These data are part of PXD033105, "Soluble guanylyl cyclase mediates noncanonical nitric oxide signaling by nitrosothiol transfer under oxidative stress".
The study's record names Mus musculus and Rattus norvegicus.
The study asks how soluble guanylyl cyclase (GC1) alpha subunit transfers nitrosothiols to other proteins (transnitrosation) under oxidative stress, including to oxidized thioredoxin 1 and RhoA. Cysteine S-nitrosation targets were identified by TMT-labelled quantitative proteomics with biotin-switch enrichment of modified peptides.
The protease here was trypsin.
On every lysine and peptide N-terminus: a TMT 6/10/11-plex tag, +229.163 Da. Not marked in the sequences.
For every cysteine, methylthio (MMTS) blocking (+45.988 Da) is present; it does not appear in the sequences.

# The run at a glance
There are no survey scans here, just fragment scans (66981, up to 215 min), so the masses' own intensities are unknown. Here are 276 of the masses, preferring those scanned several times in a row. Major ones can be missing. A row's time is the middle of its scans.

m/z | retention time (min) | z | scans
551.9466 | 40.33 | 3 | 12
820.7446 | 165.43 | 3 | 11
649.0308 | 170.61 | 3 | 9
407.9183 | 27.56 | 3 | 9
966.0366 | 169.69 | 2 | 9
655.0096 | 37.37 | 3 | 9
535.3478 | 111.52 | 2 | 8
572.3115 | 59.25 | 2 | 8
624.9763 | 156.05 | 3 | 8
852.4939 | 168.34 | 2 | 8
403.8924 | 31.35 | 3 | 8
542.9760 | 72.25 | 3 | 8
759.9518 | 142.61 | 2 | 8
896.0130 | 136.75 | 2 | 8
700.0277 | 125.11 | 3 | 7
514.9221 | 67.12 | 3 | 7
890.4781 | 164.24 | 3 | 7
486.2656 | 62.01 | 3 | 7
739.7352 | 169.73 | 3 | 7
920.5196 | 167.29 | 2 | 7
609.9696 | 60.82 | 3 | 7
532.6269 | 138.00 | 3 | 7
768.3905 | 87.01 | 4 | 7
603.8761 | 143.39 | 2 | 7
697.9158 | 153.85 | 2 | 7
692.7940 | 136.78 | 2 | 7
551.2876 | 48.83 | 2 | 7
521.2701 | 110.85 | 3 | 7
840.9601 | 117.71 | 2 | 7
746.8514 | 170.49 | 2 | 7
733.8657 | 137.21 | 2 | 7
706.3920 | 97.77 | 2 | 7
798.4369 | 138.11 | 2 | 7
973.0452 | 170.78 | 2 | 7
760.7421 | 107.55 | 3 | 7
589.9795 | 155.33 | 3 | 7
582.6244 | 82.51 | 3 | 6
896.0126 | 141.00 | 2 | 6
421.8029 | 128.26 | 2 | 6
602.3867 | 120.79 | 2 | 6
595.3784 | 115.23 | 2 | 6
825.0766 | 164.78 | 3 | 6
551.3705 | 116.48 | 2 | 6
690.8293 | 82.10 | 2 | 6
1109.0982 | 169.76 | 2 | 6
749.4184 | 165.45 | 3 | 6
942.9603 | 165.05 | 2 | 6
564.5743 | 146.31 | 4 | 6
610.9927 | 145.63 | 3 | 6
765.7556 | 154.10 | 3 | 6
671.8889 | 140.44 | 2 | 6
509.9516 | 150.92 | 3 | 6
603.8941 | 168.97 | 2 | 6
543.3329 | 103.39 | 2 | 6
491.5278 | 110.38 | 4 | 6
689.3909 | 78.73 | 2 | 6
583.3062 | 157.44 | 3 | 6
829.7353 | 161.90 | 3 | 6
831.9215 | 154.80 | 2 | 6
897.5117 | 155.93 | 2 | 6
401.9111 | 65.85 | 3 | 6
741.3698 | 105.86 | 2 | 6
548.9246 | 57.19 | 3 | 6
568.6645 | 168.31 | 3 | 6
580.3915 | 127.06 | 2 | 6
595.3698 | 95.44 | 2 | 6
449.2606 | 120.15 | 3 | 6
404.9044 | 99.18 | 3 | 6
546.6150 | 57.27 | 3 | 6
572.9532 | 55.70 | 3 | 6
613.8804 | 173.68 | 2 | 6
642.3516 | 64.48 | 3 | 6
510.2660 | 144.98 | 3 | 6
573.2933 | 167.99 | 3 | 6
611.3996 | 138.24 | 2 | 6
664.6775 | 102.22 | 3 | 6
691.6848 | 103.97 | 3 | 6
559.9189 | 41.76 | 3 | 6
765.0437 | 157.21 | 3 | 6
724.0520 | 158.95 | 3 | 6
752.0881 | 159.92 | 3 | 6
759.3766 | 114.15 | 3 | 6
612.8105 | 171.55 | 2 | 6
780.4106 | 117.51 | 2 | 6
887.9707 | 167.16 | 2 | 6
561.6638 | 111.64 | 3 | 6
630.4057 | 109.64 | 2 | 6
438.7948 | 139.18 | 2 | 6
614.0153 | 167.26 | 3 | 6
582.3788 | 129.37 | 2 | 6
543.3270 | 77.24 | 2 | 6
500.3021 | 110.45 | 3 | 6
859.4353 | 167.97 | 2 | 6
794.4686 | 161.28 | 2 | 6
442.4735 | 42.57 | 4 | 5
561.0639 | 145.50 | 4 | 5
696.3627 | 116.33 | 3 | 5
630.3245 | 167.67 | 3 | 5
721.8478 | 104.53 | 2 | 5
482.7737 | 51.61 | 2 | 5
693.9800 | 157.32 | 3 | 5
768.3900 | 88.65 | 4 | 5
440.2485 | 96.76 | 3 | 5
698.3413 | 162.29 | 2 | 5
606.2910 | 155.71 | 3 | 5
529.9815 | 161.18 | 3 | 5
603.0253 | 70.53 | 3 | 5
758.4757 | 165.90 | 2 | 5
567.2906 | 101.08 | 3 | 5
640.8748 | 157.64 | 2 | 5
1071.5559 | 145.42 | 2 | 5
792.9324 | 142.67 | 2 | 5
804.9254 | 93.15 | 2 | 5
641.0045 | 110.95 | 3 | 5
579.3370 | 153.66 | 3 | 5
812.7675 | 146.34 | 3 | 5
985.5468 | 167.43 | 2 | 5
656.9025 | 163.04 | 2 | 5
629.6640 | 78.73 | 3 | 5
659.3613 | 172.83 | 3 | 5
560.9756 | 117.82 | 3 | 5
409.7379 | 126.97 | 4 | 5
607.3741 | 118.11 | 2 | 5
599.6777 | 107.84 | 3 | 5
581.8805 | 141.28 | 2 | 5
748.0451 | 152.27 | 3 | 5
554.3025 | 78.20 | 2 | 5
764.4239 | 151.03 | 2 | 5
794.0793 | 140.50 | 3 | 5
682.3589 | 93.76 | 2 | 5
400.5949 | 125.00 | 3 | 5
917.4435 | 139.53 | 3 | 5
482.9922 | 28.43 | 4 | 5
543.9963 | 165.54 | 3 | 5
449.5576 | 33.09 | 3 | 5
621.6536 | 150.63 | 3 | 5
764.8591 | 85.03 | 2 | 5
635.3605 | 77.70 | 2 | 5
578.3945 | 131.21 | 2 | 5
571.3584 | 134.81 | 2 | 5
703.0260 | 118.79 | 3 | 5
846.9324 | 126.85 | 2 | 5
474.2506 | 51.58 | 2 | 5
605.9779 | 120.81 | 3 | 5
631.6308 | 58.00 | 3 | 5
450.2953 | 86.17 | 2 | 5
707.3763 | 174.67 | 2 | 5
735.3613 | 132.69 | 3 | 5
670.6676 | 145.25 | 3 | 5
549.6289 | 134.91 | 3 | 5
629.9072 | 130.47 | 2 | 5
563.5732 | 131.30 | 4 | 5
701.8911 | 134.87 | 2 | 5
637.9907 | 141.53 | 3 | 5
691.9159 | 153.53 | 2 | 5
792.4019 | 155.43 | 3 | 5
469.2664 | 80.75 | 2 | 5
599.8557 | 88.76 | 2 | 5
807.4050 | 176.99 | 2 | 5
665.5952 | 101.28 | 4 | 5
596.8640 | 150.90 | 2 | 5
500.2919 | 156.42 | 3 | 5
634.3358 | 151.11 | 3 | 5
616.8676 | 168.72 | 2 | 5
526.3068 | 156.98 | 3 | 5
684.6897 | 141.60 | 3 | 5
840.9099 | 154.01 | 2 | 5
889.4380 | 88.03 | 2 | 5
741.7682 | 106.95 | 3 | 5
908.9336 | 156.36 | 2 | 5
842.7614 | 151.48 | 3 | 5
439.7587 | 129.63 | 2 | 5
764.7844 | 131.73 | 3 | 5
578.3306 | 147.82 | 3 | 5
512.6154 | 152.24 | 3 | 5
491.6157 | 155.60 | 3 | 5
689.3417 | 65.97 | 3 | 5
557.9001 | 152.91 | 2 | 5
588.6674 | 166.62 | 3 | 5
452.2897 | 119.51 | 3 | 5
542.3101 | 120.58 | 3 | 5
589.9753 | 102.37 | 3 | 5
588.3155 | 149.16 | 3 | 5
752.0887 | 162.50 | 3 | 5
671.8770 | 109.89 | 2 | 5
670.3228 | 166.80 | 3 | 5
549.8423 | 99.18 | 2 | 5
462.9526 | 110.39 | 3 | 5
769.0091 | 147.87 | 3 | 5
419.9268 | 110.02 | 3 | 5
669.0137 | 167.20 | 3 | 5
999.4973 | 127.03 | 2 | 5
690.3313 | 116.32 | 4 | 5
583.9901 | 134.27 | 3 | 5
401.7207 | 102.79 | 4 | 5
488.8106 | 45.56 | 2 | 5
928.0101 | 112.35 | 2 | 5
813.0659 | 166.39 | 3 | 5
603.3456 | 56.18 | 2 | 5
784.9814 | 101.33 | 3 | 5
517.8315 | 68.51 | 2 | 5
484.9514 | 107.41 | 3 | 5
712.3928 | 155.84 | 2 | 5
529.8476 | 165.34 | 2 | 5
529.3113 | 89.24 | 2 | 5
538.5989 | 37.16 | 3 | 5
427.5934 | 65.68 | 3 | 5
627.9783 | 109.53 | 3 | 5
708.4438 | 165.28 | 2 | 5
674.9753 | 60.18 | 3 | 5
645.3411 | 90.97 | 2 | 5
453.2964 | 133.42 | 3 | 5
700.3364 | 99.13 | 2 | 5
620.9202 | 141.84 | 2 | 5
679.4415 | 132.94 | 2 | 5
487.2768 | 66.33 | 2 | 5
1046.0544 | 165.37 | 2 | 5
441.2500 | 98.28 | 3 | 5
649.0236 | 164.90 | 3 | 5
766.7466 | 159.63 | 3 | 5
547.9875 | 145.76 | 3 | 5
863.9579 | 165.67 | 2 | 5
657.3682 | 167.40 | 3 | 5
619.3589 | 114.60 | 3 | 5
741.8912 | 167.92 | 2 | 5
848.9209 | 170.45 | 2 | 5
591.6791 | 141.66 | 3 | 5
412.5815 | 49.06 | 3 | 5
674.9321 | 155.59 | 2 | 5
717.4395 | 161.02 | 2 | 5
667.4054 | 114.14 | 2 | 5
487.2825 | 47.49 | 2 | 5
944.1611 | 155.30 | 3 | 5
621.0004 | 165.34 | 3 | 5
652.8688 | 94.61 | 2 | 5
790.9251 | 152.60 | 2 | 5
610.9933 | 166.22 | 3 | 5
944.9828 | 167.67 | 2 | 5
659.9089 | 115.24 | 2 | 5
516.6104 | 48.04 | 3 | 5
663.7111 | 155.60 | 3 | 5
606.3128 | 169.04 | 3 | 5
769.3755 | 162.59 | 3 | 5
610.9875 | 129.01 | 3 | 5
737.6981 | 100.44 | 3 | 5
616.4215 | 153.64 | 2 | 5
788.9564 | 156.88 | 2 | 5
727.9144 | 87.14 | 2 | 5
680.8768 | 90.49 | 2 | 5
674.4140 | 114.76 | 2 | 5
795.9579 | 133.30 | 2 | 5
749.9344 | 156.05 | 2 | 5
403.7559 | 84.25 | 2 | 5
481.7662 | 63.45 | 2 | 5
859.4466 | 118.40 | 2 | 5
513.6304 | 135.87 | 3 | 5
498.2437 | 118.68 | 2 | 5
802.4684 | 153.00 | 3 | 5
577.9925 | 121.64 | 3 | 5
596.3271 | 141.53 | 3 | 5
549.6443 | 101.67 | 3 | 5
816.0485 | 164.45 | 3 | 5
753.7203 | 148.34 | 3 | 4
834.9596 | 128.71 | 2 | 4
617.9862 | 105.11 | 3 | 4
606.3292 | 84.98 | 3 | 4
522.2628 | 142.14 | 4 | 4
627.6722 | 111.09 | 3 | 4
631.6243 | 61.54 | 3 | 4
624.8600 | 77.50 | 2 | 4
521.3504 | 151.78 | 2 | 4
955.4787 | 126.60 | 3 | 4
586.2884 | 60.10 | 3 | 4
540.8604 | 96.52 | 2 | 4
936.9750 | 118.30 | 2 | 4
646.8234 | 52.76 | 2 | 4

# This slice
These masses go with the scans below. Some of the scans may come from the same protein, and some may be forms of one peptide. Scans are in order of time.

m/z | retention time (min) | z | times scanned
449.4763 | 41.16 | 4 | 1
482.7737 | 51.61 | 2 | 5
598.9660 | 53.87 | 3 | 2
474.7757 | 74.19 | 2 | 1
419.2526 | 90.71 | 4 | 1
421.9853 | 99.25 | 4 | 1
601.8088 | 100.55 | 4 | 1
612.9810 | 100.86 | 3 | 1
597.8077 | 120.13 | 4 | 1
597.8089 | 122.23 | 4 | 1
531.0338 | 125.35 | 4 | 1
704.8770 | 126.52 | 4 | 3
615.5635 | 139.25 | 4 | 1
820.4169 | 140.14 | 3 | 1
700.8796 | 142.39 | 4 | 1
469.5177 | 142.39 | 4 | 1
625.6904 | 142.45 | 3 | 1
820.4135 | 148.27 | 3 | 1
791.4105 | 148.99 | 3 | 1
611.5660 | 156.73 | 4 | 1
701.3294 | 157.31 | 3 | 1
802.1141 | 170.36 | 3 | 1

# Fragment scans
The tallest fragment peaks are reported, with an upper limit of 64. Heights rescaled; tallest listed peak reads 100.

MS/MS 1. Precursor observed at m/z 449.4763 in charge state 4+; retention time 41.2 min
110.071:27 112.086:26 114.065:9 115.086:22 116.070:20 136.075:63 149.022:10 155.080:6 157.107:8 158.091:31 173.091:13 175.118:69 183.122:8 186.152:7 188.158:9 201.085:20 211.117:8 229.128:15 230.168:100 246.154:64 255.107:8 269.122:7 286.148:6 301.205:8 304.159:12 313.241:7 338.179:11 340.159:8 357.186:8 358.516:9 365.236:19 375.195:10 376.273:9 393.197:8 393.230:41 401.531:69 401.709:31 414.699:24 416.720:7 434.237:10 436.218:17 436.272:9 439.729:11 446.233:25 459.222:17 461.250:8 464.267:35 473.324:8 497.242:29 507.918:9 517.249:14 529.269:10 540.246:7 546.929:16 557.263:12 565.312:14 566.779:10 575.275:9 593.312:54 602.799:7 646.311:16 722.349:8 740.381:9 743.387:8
Annotation:
mz,ion
175.118,y1 +R
246.154,y2 +A
375.195,y3 +E
446.233,y4 +A
575.275,y5 +E
646.311,y6 +A
401.709,y7^2+ +R
459.222,y8^2+ +D
358.516,y9^3+ +R
401.531,y10^3+ +E
393.230,b1 +Y
464.267,b2 +A
593.312,b3 +E
722.349,b4 +E
439.729,b5^2+ +R
497.242,b6^2+ +D
517.249,b11^3+
157.107,y1-H2O
158.091,y1-NH3
229.128,y2-NH3
357.186,y3-H2O
557.263,y5-H2O
393.197,y7-NH3^2+
566.779,b7-NH3^2+
365.236,a1
436.272,a2
565.312,a3
173.091,internal AE-CO
201.085,internal AE
286.148,internal ER
112.086,immonium R-NH3
136.075,immonium Y
230.168,whole tag
Best match: YAEERDRAEAEAR 99%

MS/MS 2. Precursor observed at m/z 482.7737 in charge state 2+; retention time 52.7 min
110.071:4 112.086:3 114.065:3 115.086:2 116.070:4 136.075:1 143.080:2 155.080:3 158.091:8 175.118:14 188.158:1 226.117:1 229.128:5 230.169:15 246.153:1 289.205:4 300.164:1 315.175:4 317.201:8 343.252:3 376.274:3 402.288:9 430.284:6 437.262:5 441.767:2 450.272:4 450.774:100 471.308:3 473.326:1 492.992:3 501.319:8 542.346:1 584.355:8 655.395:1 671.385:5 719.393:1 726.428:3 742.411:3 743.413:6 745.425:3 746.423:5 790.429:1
Annotation:
mz,ion
175.118,y1 +R
246.153,y2 +A
317.201,b1 +S
430.284,b2 +I
501.319,b3 +A
719.393,b5 +M(ox)A
790.429,b6 +A
158.091,y1-NH3
229.128,y2-NH3
300.164,y3-NH3
584.355,b4-CH4SO
655.395,b5-CH4SO
726.428,b6-CH4SO
289.205,a1
402.288,a2
473.326,a3
450.774,p-CH4SO^2+
112.086,immonium R-NH3
230.169,whole tag
Best match: SIAM(ox)AAR 99%

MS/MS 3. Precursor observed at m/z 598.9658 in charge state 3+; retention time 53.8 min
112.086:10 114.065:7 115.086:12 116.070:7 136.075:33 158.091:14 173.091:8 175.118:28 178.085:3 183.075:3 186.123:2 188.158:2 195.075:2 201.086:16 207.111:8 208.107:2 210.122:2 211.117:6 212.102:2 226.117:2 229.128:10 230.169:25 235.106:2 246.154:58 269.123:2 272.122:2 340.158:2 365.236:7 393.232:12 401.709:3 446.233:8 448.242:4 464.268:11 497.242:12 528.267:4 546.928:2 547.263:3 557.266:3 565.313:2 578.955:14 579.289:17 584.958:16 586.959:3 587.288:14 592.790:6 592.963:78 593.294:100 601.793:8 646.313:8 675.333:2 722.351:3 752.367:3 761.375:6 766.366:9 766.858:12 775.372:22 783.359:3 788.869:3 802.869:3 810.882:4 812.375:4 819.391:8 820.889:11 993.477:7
The same neutral mass as scan 1, at another charge, but 13 min later. Shared peaks include that scan's b2, b4, b6^2+, y1, y2, y4, y6 and y7^2+.
Annotation:
mz,ion
175.118,y1 +R
246.154,y2 +A
446.233,y4 +AE
646.313,y6 +AE
401.709,y7^2+ +R
601.793,y10^2+ +ERD
393.232,b1 +Y
464.268,b2 +A
722.351,b4 +EE
993.477,b6 +RD
497.242,b6^2+
675.333,b9^2+ +RAE
775.372,b11^2+ +AE
810.882,b12^2+ +A
158.091,y1-NH3
229.128,y2-NH3
557.266,y5-H2O
528.267,y9-H2O^2+
592.790,y10-H2O^2+
766.366,b11-H2O^2+
766.858,b11-NH3^2+
365.236,a1
565.313,a3
592.963,p-H2O^3+
593.294,p-NH3^3+
173.091,internal AE-CO
183.075,internal AE-H2O
201.086,internal AE
272.122,internal AEA
112.086,immonium R-NH3
136.075,immonium Y
230.169,whole tag
Best match: YAEERDRAEAEAR 99%

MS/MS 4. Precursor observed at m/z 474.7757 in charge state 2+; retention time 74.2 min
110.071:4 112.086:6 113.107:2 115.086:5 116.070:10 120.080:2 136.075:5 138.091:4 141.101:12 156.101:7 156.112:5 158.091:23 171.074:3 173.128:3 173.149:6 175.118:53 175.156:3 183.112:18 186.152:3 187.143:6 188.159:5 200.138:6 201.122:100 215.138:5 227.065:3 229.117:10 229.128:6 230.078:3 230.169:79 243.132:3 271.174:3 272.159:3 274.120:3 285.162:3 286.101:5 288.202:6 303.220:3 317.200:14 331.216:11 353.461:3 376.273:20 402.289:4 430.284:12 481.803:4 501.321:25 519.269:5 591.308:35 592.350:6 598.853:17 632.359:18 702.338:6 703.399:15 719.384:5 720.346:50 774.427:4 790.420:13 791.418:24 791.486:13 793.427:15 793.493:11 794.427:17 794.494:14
Against scan 2, this peptide measures about 16.00 Da lighter. The peaks in common include that scan's b1, b2, b3 and y1. Shifted by that mass: that scan's b5 to 703.399, b6 to 774.427.
Annotation:
mz,ion
175.118,y1 +R
519.269,y5
317.200,b1 +S
430.284,b2 +I
501.321,b3 +A
632.359,b4 +M
703.399,b5 +A
774.427,b6 +A
158.091,y1-NH3
229.128,y2-NH3
402.289,a2
274.120,internal AMA
112.086,immonium R-NH3
230.169,whole tag
Best match: SIAMAAR 98%

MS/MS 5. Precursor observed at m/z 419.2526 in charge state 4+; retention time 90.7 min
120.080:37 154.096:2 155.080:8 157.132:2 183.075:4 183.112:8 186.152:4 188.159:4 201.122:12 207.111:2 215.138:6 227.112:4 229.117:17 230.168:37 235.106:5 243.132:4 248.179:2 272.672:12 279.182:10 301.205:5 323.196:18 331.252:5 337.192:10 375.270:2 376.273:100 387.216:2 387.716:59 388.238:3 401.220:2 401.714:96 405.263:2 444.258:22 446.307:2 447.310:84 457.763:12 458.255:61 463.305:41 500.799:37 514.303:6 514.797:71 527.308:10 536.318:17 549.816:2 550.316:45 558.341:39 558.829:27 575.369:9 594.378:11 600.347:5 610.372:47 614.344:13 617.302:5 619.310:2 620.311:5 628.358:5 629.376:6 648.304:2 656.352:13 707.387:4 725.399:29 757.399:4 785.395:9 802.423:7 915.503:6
Annotation:
mz,ion
376.273,y1 +K
447.310,y2 +A
575.369,y3 +Q
301.205,b1 +A
388.238,b2 +S
272.672,b3^2+ +R
337.192,b4^2+ +E
802.423,b5 +E
401.714,b5^2+
915.503,b6 +I
458.255,b6^2+
514.797,b7^2+ +L
550.316,b8^2+ +A
614.344,b9^2+ +Q
558.341,y3-NH3
629.376,y4-NH3
527.308,b3-NH3
656.352,b4-NH3
785.395,b5-NH3
215.138,internal EI-CO
243.132,internal EI
230.168,whole tag
Best match: ASREEILAQAK 99%

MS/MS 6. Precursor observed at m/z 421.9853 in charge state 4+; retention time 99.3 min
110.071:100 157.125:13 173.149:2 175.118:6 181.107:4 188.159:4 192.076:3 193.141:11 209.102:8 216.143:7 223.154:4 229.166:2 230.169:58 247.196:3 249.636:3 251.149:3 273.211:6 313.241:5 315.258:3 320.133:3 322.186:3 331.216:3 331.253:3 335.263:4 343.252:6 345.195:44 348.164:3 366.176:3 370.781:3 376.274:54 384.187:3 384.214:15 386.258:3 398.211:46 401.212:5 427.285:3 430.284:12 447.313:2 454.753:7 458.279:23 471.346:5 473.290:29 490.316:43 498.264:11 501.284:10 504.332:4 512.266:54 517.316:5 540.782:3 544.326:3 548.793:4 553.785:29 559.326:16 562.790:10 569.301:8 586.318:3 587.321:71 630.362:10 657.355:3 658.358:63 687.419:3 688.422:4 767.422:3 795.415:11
Annotation:
mz,ion
376.274,y1 +K
490.316,y2 +N
345.195,b1 +D
458.279,b2 +L
587.321,b3 +E
658.358,b4 +A
795.415,b5 +H
398.211,b5^2+
454.753,b6^2+ +I
512.266,b7^2+ +D
562.790,b8^2+ +T
473.290,y2-NH3
544.326,y3-NH3
553.785,b8-H2O^2+
430.284,a2
559.326,a3
630.362,a4
767.422,a5
181.107,internal AH-CO
209.102,internal AH
223.154,internal HI-CO
251.149,internal HI
322.186,internal AHI
366.176,internal HID
110.071,immonium H
230.169,whole tag
Best match: DLEAHIDTANK 99%

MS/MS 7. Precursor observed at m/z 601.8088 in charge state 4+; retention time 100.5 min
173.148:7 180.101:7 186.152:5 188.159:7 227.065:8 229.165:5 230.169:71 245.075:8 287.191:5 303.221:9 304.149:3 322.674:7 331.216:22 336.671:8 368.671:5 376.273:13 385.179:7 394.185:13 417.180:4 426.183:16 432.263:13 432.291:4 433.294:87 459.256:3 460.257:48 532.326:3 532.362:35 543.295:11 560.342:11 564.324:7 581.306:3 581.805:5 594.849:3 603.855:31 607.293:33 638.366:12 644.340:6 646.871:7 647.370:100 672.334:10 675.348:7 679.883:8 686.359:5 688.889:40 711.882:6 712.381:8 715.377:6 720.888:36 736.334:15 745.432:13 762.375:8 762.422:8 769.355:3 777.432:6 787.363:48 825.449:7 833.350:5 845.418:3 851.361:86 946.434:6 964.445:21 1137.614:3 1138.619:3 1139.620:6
Annotation:
mz,ion
376.273,y1 +K
433.294,y2 +G
532.362,y3 +V
762.422,y5 +DD
560.342,y6^2+ +K
603.855,y7^2+ +S
647.370,y8^2+ +S
720.888,y9^2+ +M(ox)
777.432,y10^2+ +L
331.216,b1 +T
460.257,b2 +E
607.293,b3 +M(ox)
736.334,b4 +E
851.361,b5 +D
964.445,b6 +L
594.849,y7-H2O^2+
638.366,y8-H2O^2+
688.889,y9-CH4SO^2+
711.882,y9-H2O^2+
712.381,y9-NH3^2+
745.432,y10-CH4SO^2+
543.295,b3-CH4SO
672.334,b4-CH4SO
787.363,b5-CH4SO
833.350,b5-H2O
946.434,b6-H2O
303.221,a1
432.263,a2
227.065,internal ED-H2O
245.075,internal ED
532.326,internal SSK
675.348,internal SKDD
230.169,whole tag
Best match: TEM(ox)EDLM(ox)SSKDDVGK 99%

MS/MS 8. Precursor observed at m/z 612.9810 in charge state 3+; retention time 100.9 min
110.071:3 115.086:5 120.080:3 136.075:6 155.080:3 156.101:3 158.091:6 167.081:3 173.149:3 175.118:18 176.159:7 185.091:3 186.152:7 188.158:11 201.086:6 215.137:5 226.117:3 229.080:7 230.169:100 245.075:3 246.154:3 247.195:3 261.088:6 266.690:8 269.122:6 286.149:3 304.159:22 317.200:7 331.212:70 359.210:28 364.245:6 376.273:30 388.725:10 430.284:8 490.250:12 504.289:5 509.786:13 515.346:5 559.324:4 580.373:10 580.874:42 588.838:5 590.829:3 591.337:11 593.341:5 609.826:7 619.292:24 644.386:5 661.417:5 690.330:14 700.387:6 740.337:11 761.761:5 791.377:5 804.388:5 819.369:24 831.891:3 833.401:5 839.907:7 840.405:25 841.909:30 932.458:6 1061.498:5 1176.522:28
Annotation:
mz,ion
376.273,y1 +K
266.690,y2^2+ +R
661.417,y3 +E
331.212,y3^2+
388.725,y4^2+ +D
509.786,y6^2+ +LE
609.826,y8^2+ +AE
359.210,b1 +E
490.250,b2 +M
619.292,b3 +E
690.330,b4 +A
819.369,b5 +E
932.458,b6 +L
1061.498,b7 +E
1176.522,b8 +D
515.346,y2-NH3
644.386,y3-NH3
791.377,a5
230.169,whole tag
Best match: EMEAELEDERK 99%

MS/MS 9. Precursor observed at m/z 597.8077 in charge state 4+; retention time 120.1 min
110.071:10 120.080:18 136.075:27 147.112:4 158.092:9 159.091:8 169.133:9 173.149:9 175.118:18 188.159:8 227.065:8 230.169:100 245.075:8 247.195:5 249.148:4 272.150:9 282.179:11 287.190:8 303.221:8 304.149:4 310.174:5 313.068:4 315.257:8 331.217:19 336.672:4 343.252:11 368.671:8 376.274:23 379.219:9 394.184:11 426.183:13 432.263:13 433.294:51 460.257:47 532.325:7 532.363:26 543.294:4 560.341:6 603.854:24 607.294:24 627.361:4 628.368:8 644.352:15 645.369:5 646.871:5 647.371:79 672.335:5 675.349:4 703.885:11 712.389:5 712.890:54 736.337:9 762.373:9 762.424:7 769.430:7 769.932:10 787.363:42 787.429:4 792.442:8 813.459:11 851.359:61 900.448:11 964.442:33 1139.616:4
Compared with scan 7, this peptide measures about 16.00 Da lighter. Recurring here: that scan's b6, y1, y2, y3, y5, y6^2+, y7^2+ and y8^2+. Moved by the same mass, divided by the ion's charge: that scan's y9^2+ to 712.890, y10^2+ to 769.430.
Annotation:
mz,ion
376.274,y1 +K
433.294,y2 +G
532.363,y3 +V
762.424,y5 +DD
560.341,y6^2+ +K
603.854,y7^2+ +S
647.371,y8^2+ +S
712.890,y9^2+ +M
769.430,y10^2+ +L
331.217,b1 +T
460.257,b2 +E
607.294,b3 +M(ox)
736.337,b4 +E
851.359,b5 +D
964.442,b6 +L
703.885,y9-H2O^2+
543.294,b3-CH4SO
672.335,b4-CH4SO
787.363,b5-CH4SO
900.448,b6-CH4SO
303.221,a1
432.263,a2
227.065,internal ED-H2O
245.075,internal ED
532.325,internal SSK
675.349,internal SKDD
230.169,whole tag
769.932,y10^2+ isotope
Best match: TEM(ox)EDLMSSKDDVGK 99%

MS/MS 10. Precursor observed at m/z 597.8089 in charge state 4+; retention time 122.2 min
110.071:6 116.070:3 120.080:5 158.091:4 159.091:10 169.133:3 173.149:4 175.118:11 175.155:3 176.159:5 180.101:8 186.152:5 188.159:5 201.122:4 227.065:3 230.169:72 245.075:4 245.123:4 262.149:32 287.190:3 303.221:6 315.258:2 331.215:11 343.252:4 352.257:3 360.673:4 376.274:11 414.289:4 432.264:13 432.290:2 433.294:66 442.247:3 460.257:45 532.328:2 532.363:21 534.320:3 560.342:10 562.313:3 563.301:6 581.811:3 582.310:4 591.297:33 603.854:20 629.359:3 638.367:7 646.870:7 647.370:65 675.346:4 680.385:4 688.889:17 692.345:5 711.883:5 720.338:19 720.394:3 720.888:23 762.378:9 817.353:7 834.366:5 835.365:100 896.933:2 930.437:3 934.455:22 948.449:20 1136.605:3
The same precursor as scan 9, but 2 min later. A modification may sit on another residue here, which would move the fragments between the two sites. Recurring here: that scan's b1, b2, y1, y2, y3, y6^2+, y7^2+ and y8^2+.
Annotation:
mz,ion
376.274,y1 +K
433.294,y2 +G
532.363,y3 +V
560.342,y6^2+ +KDD
603.854,y7^2+ +S
647.370,y8^2+ +S
720.888,y9^2+ +M(ox)
331.215,b1 +T
460.257,b2 +E
591.297,b3 +M
720.338,b4 +E
835.365,b5 +D
948.449,b6 +L
638.367,y8-H2O^2+
688.889,y9-CH4SO^2+
711.883,y9-H2O^2+
442.247,b2-H2O
817.353,b5-H2O
930.437,b6-H2O
303.221,a1
432.264,a2
563.301,a3
692.345,a4
581.811,p-CH4SO^4+
227.065,internal ED-H2O
245.075,internal ED
532.328,internal SSK
675.346,internal SKDD
230.169,whole tag
Best match: TEMEDLM(ox)SSKDDVGK 99%

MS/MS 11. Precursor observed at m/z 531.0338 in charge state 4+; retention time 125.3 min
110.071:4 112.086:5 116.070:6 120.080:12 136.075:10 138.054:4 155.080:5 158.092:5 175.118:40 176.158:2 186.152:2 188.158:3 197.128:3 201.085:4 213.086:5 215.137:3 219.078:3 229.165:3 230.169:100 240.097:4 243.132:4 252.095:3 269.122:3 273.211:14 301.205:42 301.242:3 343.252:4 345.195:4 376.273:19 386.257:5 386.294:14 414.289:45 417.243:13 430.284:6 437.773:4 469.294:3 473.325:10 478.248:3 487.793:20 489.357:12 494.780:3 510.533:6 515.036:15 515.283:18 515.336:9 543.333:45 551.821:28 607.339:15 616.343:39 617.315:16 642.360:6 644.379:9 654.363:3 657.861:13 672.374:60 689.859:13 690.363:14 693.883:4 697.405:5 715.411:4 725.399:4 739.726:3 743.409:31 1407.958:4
Annotation:
mz,ion
175.118,y1 +R
417.243,y3 +LE
617.315,y5 +AE
487.793,y6^2+ +K
551.821,y7^2+ +Q
616.343,y8^2+ +E
689.859,y9^2+ +M(ox)
301.205,b1 +A
414.289,b2 +L
543.333,b3 +E
672.374,b4 +E
743.409,b5 +A
158.092,y1-NH3
607.339,y8-H2O^2+
657.861,y9-CH4SO^2+
654.363,b4-H2O
725.399,b5-H2O
273.211,a1
386.294,a2
515.336,a3
644.379,a4
715.411,a5
515.036,p-CH4SO^4+
201.085,internal EA
215.137,internal LE-CO
219.078,internal AM(ox)
243.132,internal LE
112.086,immonium R-NH3
230.169,whole tag
515.283,p-CH4SO^4+ isotope
690.363,y9^2+ isotope
Best match: ALEEAM(ox)EQKAELER 99%

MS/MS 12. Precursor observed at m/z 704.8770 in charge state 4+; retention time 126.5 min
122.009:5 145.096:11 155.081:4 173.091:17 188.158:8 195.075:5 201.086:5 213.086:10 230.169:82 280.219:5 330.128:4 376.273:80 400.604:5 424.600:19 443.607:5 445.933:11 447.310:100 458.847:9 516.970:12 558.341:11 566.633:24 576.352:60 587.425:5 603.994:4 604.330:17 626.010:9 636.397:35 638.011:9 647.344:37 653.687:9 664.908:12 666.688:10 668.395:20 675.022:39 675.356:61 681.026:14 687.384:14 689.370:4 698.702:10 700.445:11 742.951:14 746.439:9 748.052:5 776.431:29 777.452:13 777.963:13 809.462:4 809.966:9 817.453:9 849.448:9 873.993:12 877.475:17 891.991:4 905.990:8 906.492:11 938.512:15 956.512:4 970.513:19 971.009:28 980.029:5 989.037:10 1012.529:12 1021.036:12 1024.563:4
Annotation:
mz,ion
376.273,y1 +K
447.310,y2 +A
576.352,y3 +E
776.431,y5 +AE
877.475,y6 +T
587.425,b1 +K
668.395,b5^2+
445.933,b5^3+
746.439,b7^2+ +GV
516.970,b8^3+ +G
849.448,b9^2+ +C
566.633,b9^3+
905.990,b10^2+ +L
604.330,b10^3+
970.513,b11^2+ +E
647.344,b11^3+
1021.036,b12^2+ +T
681.026,b12^3+
558.341,y3-H2O
687.384,y4-H2O
1012.529,b12-NH3^2+
145.096,internal TA-CO
155.081,internal TA-H2O
173.091,internal TA
201.086,internal AE
330.128,internal AEE
230.169,whole tag
906.492,b10^2+ isotope
971.009,b11^2+ isotope
Best match: KKM(ox)EDGVGCLETAEEAK 99%

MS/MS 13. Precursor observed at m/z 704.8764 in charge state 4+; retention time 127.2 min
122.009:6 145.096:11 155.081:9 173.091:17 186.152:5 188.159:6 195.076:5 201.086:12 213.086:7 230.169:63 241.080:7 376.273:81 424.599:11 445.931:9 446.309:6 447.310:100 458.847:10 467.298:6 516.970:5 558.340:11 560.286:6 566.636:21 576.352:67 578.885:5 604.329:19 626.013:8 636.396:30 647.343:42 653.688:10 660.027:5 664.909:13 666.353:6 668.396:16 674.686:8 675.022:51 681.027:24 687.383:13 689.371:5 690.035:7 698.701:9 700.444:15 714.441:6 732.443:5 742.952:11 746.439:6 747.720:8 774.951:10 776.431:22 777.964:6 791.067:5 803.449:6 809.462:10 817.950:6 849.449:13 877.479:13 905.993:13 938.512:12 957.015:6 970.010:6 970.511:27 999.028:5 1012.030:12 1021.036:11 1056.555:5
The same precursor as scan 12. The peaks in common include that scan's b11^3+, b12^2+, b12^3+, y1, y2, y3, y5 and y6.
Annotation:
mz,ion
376.273,y1 +K
447.310,y2 +A
576.352,y3 +E
776.431,y5 +AE
877.479,y6 +T
668.396,b5^2+
445.931,b5^3+
746.439,b7^2+ +GV
774.951,b8^2+ +G
516.970,b8^3+
849.449,b9^2+ +C
566.636,b9^3+
905.993,b10^2+ +L
604.329,b10^3+
970.511,b11^2+ +E
647.343,b11^3+
1021.036,b12^2+ +T
681.027,b12^3+
1056.555,b13^2+ +A
747.720,b14^3+ +E
558.340,y3-H2O
687.383,y4-H2O
1012.030,b12-H2O^2+
145.096,internal TA-CO
155.081,internal TA-H2O
173.091,internal TA
201.086,internal AE
230.169,whole tag
Best match: KKM(ox)EDGVGCLETAEEAK 99%

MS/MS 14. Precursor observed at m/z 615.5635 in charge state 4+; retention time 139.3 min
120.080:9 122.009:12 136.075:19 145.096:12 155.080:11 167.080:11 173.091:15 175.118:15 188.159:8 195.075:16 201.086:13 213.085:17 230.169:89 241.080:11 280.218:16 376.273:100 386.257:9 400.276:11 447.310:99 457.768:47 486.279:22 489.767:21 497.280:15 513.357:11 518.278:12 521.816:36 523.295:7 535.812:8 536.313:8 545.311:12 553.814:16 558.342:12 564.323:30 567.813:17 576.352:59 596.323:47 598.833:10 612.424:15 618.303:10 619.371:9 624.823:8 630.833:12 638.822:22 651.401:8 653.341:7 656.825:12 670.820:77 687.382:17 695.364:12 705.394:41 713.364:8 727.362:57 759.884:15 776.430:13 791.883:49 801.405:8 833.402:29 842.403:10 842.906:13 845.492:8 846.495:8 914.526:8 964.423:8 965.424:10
Against scan 13, the neutral mass is about 357.25 Da lighter. Recurring here: scan 13's y1, y2, y3 and y5. Shifted by that mass, divided by the ion's charge: scan 13's b5^2+ to 489.767 (b4^2+ here), b7^2+ to 567.813 (b6^2+ here), b8^2+ to 596.323 (b7^2+ here), b9^2+ to 670.820 (b8^2+ here), b10^2+ to 727.362 (b9^2+ here).
Annotation:
mz,ion
376.273,y1 +K
447.310,y2 +A
576.352,y3 +E
705.394,y4 +E
776.430,y5 +A
489.767,b4^2+
518.278,b5^2+ +G
567.813,b6^2+ +V
596.323,b7^2+ +G
670.820,b8^2+ +C
727.362,b9^2+ +L
791.883,b10^2+ +E
842.403,b11^2+ +T
558.342,y3-H2O
687.382,y4-H2O
845.492,b3-H2O
914.526,b4-CH4SO
833.402,b11-H2O^2+
145.096,internal TA-CO
155.080,internal TA-H2O
173.091,internal TA
201.086,internal AE
230.169,whole tag
842.906,b11^2+ isotope
846.495,b3-H2O isotope
Best match: KM(ox)EDGVGCLETAEEAK 99%

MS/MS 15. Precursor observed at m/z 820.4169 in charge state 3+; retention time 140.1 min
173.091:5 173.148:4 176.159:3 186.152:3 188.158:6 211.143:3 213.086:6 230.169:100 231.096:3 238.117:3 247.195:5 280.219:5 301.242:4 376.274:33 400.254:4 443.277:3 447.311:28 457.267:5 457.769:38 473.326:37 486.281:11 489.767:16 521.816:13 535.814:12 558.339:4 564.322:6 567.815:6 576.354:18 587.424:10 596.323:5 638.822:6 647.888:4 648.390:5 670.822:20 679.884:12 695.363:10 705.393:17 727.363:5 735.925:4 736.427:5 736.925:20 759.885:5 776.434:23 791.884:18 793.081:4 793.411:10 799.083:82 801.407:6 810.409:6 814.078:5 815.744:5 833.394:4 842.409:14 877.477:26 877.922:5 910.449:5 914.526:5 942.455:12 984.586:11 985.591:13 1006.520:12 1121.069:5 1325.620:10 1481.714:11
Same neutral mass as scan 14, in a different charge state. Recurring here: scan 14's b9^2+, b10^2+, b11^2+, y1, y2, y3, y4 and y5.
Annotation:
mz,ion
376.274,y1 +K
447.311,y2 +A
576.354,y3 +E
705.393,y4 +E
776.434,y5 +A
877.477,y6 +T
1006.520,y7 +E
1325.620,y10 +GCL
1481.714,y12 +GV
587.424,b1 +K
489.767,b4^2+ +M(ox)ED
567.815,b6^2+ +GV
596.323,b7^2+ +G
670.822,b8^2+ +C
727.363,b9^2+ +L
791.884,b10^2+ +E
842.409,b11^2+ +T
877.922,b12^2+ +A
942.455,b13^2+ +E
558.339,y3-H2O
914.526,b4-CH4SO
833.394,b11-H2O^2+
799.083,p-CH4SO^3+
230.169,whole tag
Best match: KM(ox)EDGVGCLETAEEAK 99%

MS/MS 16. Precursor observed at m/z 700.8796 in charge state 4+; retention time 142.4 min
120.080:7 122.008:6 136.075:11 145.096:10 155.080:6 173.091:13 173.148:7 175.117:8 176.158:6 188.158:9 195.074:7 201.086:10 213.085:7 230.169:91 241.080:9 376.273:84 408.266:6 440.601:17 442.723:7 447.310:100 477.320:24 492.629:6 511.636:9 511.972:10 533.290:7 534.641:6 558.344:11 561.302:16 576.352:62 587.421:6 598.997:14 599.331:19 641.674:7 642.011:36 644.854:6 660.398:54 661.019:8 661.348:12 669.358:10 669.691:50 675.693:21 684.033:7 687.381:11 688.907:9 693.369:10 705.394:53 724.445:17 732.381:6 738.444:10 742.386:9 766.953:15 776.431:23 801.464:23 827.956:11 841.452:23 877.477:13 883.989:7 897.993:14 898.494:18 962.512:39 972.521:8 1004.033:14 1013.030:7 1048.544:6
Against scan 13, this peptide measures about 15.99 Da lighter. Shared peaks include that scan's y1, y2, y3, y5 and y6. Shifted by that mass, divided by the ion's charge: scan 13's b5^2+ to 660.398, b5^3+ to 440.601, b7^2+ to 738.444, b8^2+ to 766.953, b8^3+ to 511.636.
Annotation:
mz,ion
376.273,y1 +K
447.310,y2 +A
576.352,y3 +E
705.394,y4 +E
776.431,y5 +A
877.477,y6 +T
587.421,b1 +K
660.398,b5^2+
440.601,b5^3+
688.907,b6^2+ +G
738.444,b7^2+ +V
492.629,b7^3+
766.953,b8^2+ +G
511.636,b8^3+
841.452,b9^2+ +C
561.302,b9^3+
897.993,b10^2+ +L
598.997,b10^3+
962.512,b11^2+ +E
642.011,b11^3+
1013.030,b12^2+ +T
675.693,b12^3+
742.386,b14^3+ +AE
558.344,y3-H2O
687.381,y4-H2O
1004.033,b12-H2O^2+
145.096,internal TA-CO
155.080,internal TA-H2O
173.091,internal TA
201.086,internal AE
230.169,whole tag
511.972,b8^3+ isotope
599.331,b10^3+ isotope
898.494,b10^2+ isotope
Best match: KKMEDGVGCLETAEEAK 99%

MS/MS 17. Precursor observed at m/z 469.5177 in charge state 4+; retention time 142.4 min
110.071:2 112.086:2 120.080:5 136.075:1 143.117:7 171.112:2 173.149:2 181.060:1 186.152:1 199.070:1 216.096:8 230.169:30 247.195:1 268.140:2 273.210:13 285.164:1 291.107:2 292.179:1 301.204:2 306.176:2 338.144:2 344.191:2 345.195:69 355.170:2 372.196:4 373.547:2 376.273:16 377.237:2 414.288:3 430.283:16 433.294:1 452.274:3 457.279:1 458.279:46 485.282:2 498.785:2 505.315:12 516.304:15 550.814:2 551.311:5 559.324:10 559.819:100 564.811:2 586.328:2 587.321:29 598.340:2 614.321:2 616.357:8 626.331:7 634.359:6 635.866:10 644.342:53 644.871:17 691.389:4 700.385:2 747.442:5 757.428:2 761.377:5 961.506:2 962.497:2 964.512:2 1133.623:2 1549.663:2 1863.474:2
Annotation:
mz,ion
376.273,y1 +K
505.315,y2 +E
634.359,y3 +E
747.442,y4 +L
452.274,y5^2+ +R
516.304,y6^2+ +Q
559.819,y7^2+ +S
373.547,y7^3+
616.357,y8^2+ +L
644.871,y9^2+ +G
345.195,b1 +D
458.279,b2 +L
587.321,b3 +E
644.342,b4 +G
757.428,b5 +L
564.811,b8^2+ +SQR
550.814,y7-H2O^2+
551.311,y7-NH3^2+
635.866,y9-H2O^2+
700.385,y10-H2O^2+
626.331,b4-H2O
430.283,a2
559.324,a3
143.117,internal GL-CO
171.112,internal GL
216.096,internal SQ
285.164,internal QR
372.196,internal SQR
485.282,internal LSQR
112.086,immonium R-NH3
230.169,whole tag
Best match: DLEGLSQRLEEK 99%

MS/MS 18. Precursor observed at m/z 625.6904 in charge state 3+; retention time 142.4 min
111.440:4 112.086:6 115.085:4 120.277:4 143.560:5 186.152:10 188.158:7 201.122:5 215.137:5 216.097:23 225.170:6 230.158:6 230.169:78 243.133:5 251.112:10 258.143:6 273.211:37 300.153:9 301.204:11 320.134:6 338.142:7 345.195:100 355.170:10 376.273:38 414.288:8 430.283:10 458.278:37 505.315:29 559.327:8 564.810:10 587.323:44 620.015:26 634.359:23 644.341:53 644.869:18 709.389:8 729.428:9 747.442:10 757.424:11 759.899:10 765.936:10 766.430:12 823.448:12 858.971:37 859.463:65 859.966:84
Same neutral mass as scan 17, in a different charge state and at about the same time. Shared peaks include scan 17's b4, b5, b8^2+, y1, y2, y3, y4 and y9^2+.
Annotation:
mz,ion
376.273,y1 +K
505.315,y2 +E
634.359,y3 +E
747.442,y4 +L
644.869,y9^2+
709.389,y10^2+ +E
765.936,y11^2+ +L
345.195,b1 +D
458.278,b2 +L
587.323,b3 +E
644.341,b4 +G
757.424,b5 +L
564.810,b8^2+ +SQR
729.428,y4-H2O
430.283,a2
559.327,a3
620.015,p-NH3^3+
201.122,internal LS
215.137,internal LE-CO
216.097,internal SQ
243.133,internal LE
258.143,internal GLS
300.153,internal LEG
112.086,immonium R-NH3
230.169,whole tag
Best match: DLEGLSQRLEEK 99%

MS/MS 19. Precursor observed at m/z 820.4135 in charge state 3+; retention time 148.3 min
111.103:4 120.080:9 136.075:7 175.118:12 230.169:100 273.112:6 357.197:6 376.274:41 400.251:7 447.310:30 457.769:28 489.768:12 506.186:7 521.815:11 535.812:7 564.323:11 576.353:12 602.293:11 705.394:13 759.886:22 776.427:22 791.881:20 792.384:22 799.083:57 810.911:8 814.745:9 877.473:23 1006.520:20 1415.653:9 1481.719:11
The same neutral mass as scan 14, in a different charge state, but 9 min later. The peaks in common include scan 14's b4^2+, b10^2+, y1, y2, y3, y4 and y5.
Annotation:
mz,ion
376.274,y1 +K
447.310,y2 +A
576.353,y3 +E
705.394,y4 +E
776.427,y5 +A
877.473,y6 +T
1006.520,y7 +E
1481.719,y12
489.768,b4^2+
791.881,b10^2+
799.083,p-CH4SO^3+
814.745,p-NH3^3+
230.169,whole tag
792.384,b10^2+ isotope
Best match: KM(ox)EDGVGCLETAEEAK 99%

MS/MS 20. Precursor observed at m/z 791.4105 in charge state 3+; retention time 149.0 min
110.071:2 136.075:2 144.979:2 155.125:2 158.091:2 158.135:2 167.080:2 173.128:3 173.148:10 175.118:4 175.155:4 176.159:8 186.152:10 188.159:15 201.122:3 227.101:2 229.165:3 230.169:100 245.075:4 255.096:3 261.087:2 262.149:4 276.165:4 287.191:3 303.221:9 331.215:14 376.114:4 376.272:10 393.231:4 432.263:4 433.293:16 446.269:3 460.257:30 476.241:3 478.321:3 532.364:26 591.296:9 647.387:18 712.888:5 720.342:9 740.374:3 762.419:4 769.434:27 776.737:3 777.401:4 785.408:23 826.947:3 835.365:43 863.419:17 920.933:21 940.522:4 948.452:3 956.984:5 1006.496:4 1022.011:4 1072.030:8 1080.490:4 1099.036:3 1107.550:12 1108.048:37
Compared with scan 9, this peptide measures about 15.99 Da lighter. Shared peaks include that scan's b1, b2, y1, y2, y3, y5, y9^2+ and y10^2+. Shifted by that mass: scan 9's b3 to 591.296, b4 to 720.342, b5 to 835.365, b6 to 948.452.
Annotation:
mz,ion
376.272,y1 +K
433.293,y2 +G
532.364,y3 +V
647.387,y4 +D
762.419,y5 +D
712.888,y9^2+
769.434,y10^2+ +L
826.947,y11^2+ +D
956.984,y13^2+ +ME
331.215,b1 +T
460.257,b2 +E
591.296,b3 +M
720.342,b4 +E
835.365,b5 +D
948.452,b6 +L
863.419,b11^2+
920.933,b12^2+ +D
303.221,a1
432.263,a2
785.408,p-H2O^3+
245.075,internal ED
261.087,internal EM
376.114,internal MED
230.169,whole tag
Best match: TEMEDLMSSKDDVGK 99%

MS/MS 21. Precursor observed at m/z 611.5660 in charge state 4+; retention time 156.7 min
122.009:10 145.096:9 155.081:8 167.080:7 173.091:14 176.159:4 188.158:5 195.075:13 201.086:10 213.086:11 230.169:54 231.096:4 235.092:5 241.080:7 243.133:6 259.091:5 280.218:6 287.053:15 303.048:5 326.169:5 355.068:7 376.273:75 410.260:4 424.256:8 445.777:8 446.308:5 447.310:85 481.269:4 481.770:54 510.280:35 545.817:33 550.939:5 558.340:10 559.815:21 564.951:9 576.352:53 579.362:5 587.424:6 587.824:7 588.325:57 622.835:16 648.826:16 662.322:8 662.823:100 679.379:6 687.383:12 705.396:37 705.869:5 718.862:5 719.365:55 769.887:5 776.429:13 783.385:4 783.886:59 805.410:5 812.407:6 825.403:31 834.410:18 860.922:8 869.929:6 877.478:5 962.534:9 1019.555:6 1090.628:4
Against scan 19, this peptide measures about 15.98 Da lighter. Recurring here: that scan's y1, y2, y3, y4, y5 and y6. Moved by the same mass, divided by the ion's charge: that scan's b4^2+ to 481.770, b10^2+ to 783.886.
Annotation:
mz,ion
376.273,y1 +K
447.310,y2 +A
576.352,y3 +E
705.396,y4 +E
776.429,y5 +A
877.478,y6 +T
587.424,b1 +K
424.256,b3^2+ +ME
962.534,b4 +D
481.770,b4^2+
1019.555,b5 +G
510.280,b5^2+
559.815,b6^2+ +V
588.325,b7^2+ +G
662.823,b8^2+ +C
719.365,b9^2+ +L
783.886,b10^2+ +E
834.410,b11^2+ +T
869.929,b12^2+ +A
558.340,y3-H2O
687.383,y4-H2O
825.403,b11-H2O^2+
860.922,b12-H2O^2+
145.096,internal TA-CO
155.081,internal TA-H2O
173.091,internal TA
201.086,internal AE
213.086,internal ET-H2O
231.096,internal ET
241.080,internal EE-H2O
243.133,internal LE
259.091,internal EE
230.169,whole tag
Best match: KMEDGVGCLETAEEAK 99%

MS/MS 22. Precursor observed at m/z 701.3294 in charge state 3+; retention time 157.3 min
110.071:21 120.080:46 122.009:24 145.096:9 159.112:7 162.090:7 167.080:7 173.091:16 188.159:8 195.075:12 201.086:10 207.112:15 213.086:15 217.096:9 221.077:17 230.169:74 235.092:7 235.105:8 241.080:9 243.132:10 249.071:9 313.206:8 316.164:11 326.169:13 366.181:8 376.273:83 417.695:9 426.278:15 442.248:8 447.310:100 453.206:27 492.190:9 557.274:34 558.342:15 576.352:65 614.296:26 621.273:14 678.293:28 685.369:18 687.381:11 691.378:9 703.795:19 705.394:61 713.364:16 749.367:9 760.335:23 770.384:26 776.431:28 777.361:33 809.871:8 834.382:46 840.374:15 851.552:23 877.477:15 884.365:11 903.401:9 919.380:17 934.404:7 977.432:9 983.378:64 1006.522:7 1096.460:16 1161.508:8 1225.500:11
Relative to scan 19, the neutral mass is about 357.25 Da lighter. The peaks in common include scan 19's y1, y2, y3, y4, y5, y6 and y7.
Annotation:
mz,ion
376.273,y1 +K
447.310,y2 +A
576.352,y3 +E
705.394,y4 +E
776.431,y5 +A
877.477,y6 +T
1006.522,y7 +E
621.273,b3 +M(ox)ED
678.293,b4 +G
777.361,b5 +V
834.382,b6 +G
983.378,b7 +C
1096.460,b8 +L
1225.500,b9 +E
558.342,y3-H2O
687.381,y4-H2O
442.248,b2-CH4SO
557.274,b3-CH4SO
614.296,b4-CH4SO
713.364,b5-CH4SO
770.384,b6-CH4SO
919.380,b7-CH4SO
1161.508,b9-CH4SO
749.367,a5
145.096,internal TA-CO
173.091,internal TA
201.086,internal AE
243.132,internal LE
230.169,whole tag
Best match: M(ox)EDGVGCLETAEEAK 99%

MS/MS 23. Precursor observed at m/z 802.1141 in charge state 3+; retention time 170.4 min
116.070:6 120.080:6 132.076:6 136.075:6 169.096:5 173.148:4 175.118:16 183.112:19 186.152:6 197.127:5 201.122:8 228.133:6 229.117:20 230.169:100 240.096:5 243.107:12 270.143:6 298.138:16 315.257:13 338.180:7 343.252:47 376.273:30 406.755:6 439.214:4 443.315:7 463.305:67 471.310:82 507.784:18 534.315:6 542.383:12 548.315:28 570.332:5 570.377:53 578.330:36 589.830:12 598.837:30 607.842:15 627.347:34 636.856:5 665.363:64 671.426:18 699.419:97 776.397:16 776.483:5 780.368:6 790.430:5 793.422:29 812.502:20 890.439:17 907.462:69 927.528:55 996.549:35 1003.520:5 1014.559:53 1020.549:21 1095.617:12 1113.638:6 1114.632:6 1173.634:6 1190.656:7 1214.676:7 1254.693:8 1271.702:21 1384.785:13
Annotation:
mz,ion
376.273,y1 +K
463.305,y2 +S
578.330,y3 +D
665.363,y4 +S
793.422,y5 +Q
907.462,y6 +N
1020.549,y7 +L
1190.656,y9 +GL
343.252,b1 +L
471.310,b2 +Q
570.377,b3 +V
699.419,b4 +E
812.502,b5 +L
927.528,b6 +D
1014.559,b7 +S
1113.638,b8 +V
1214.676,b9 +T
1271.702,b10 +G
1384.785,b11 +L
776.397,y5-NH3
890.439,y6-NH3
1003.520,y7-NH3
1173.634,y9-NH3
996.549,b7-H2O
1095.617,b8-H2O
315.257,a1
443.315,a2
542.383,a3
671.426,a4
183.112,internal VT-H2O
201.122,internal VT
228.133,internal QV
229.117,internal VE
243.107,internal NQ
230.169,whole tag
1114.632,b8 isotope
Best match: LQVELDSVTGLLNQSDSK 99%

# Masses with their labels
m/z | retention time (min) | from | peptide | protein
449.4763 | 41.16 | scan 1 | YAEERDRAEAEAR | Myh9 (or a close relative)
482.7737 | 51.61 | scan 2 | SIAM(ox)AAR | Myh9
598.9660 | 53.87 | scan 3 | YAEERDRAEAEAR | Myh9 (or a close relative)
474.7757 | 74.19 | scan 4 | SIAMAAR | Myh9
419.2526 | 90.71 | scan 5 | ASREEILAQAK | Myh9
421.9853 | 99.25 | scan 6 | DLEAHIDTANK | Myh9
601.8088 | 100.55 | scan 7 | TEM(ox)EDLM(ox)SSKDDVGK | Myh9
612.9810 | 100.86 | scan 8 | EMEAELEDERK | Myh9
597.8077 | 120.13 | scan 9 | TEM(ox)EDLMSSKDDVGK | Myh9
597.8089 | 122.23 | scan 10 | TEMEDLM(ox)SSKDDVGK | Myh9
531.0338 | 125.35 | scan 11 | ALEEAM(ox)EQKAELER | Myh9
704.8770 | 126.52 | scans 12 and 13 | KKM(ox)EDGVGCLETAEEAK | Myh9
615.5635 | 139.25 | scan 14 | KM(ox)EDGVGCLETAEEAK | Myh9
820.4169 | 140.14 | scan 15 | KM(ox)EDGVGCLETAEEAK | Myh9
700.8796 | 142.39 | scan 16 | KKMEDGVGCLETAEEAK | Myh9
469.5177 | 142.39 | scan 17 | DLEGLSQRLEEK | Myh9
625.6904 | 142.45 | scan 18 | DLEGLSQRLEEK | Myh9
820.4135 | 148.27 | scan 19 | KM(ox)EDGVGCLETAEEAK | Myh9
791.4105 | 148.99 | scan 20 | TEMEDLMSSKDDVGK | Myh9
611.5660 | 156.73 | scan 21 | KMEDGVGCLETAEEAK | Myh9
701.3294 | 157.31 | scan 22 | M(ox)EDGVGCLETAEEAK | Myh9
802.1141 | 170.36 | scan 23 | LQVELDSVTGLLNQSDSK | Myh9

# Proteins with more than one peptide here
- Scans 1, 2, 3, 4, 5, 6, 7, 8, 9, 10, 11, 12, 13, 14, 15, 16, 17, 18, 19, 20, 21, 22 and 23: 12 peptides of Myosin-9 (Myh9, Q62812, Rattus norvegicus). These scans cover residues 1278-1295, 1372-1388, 1394-1405, 1461-1473, 1485-1498, 1505-1519, 1594-1604, 1607-1613, 1622-1632 and 1660-1670 of its 1961 residues. 1 of the peptides could also come from a close relative.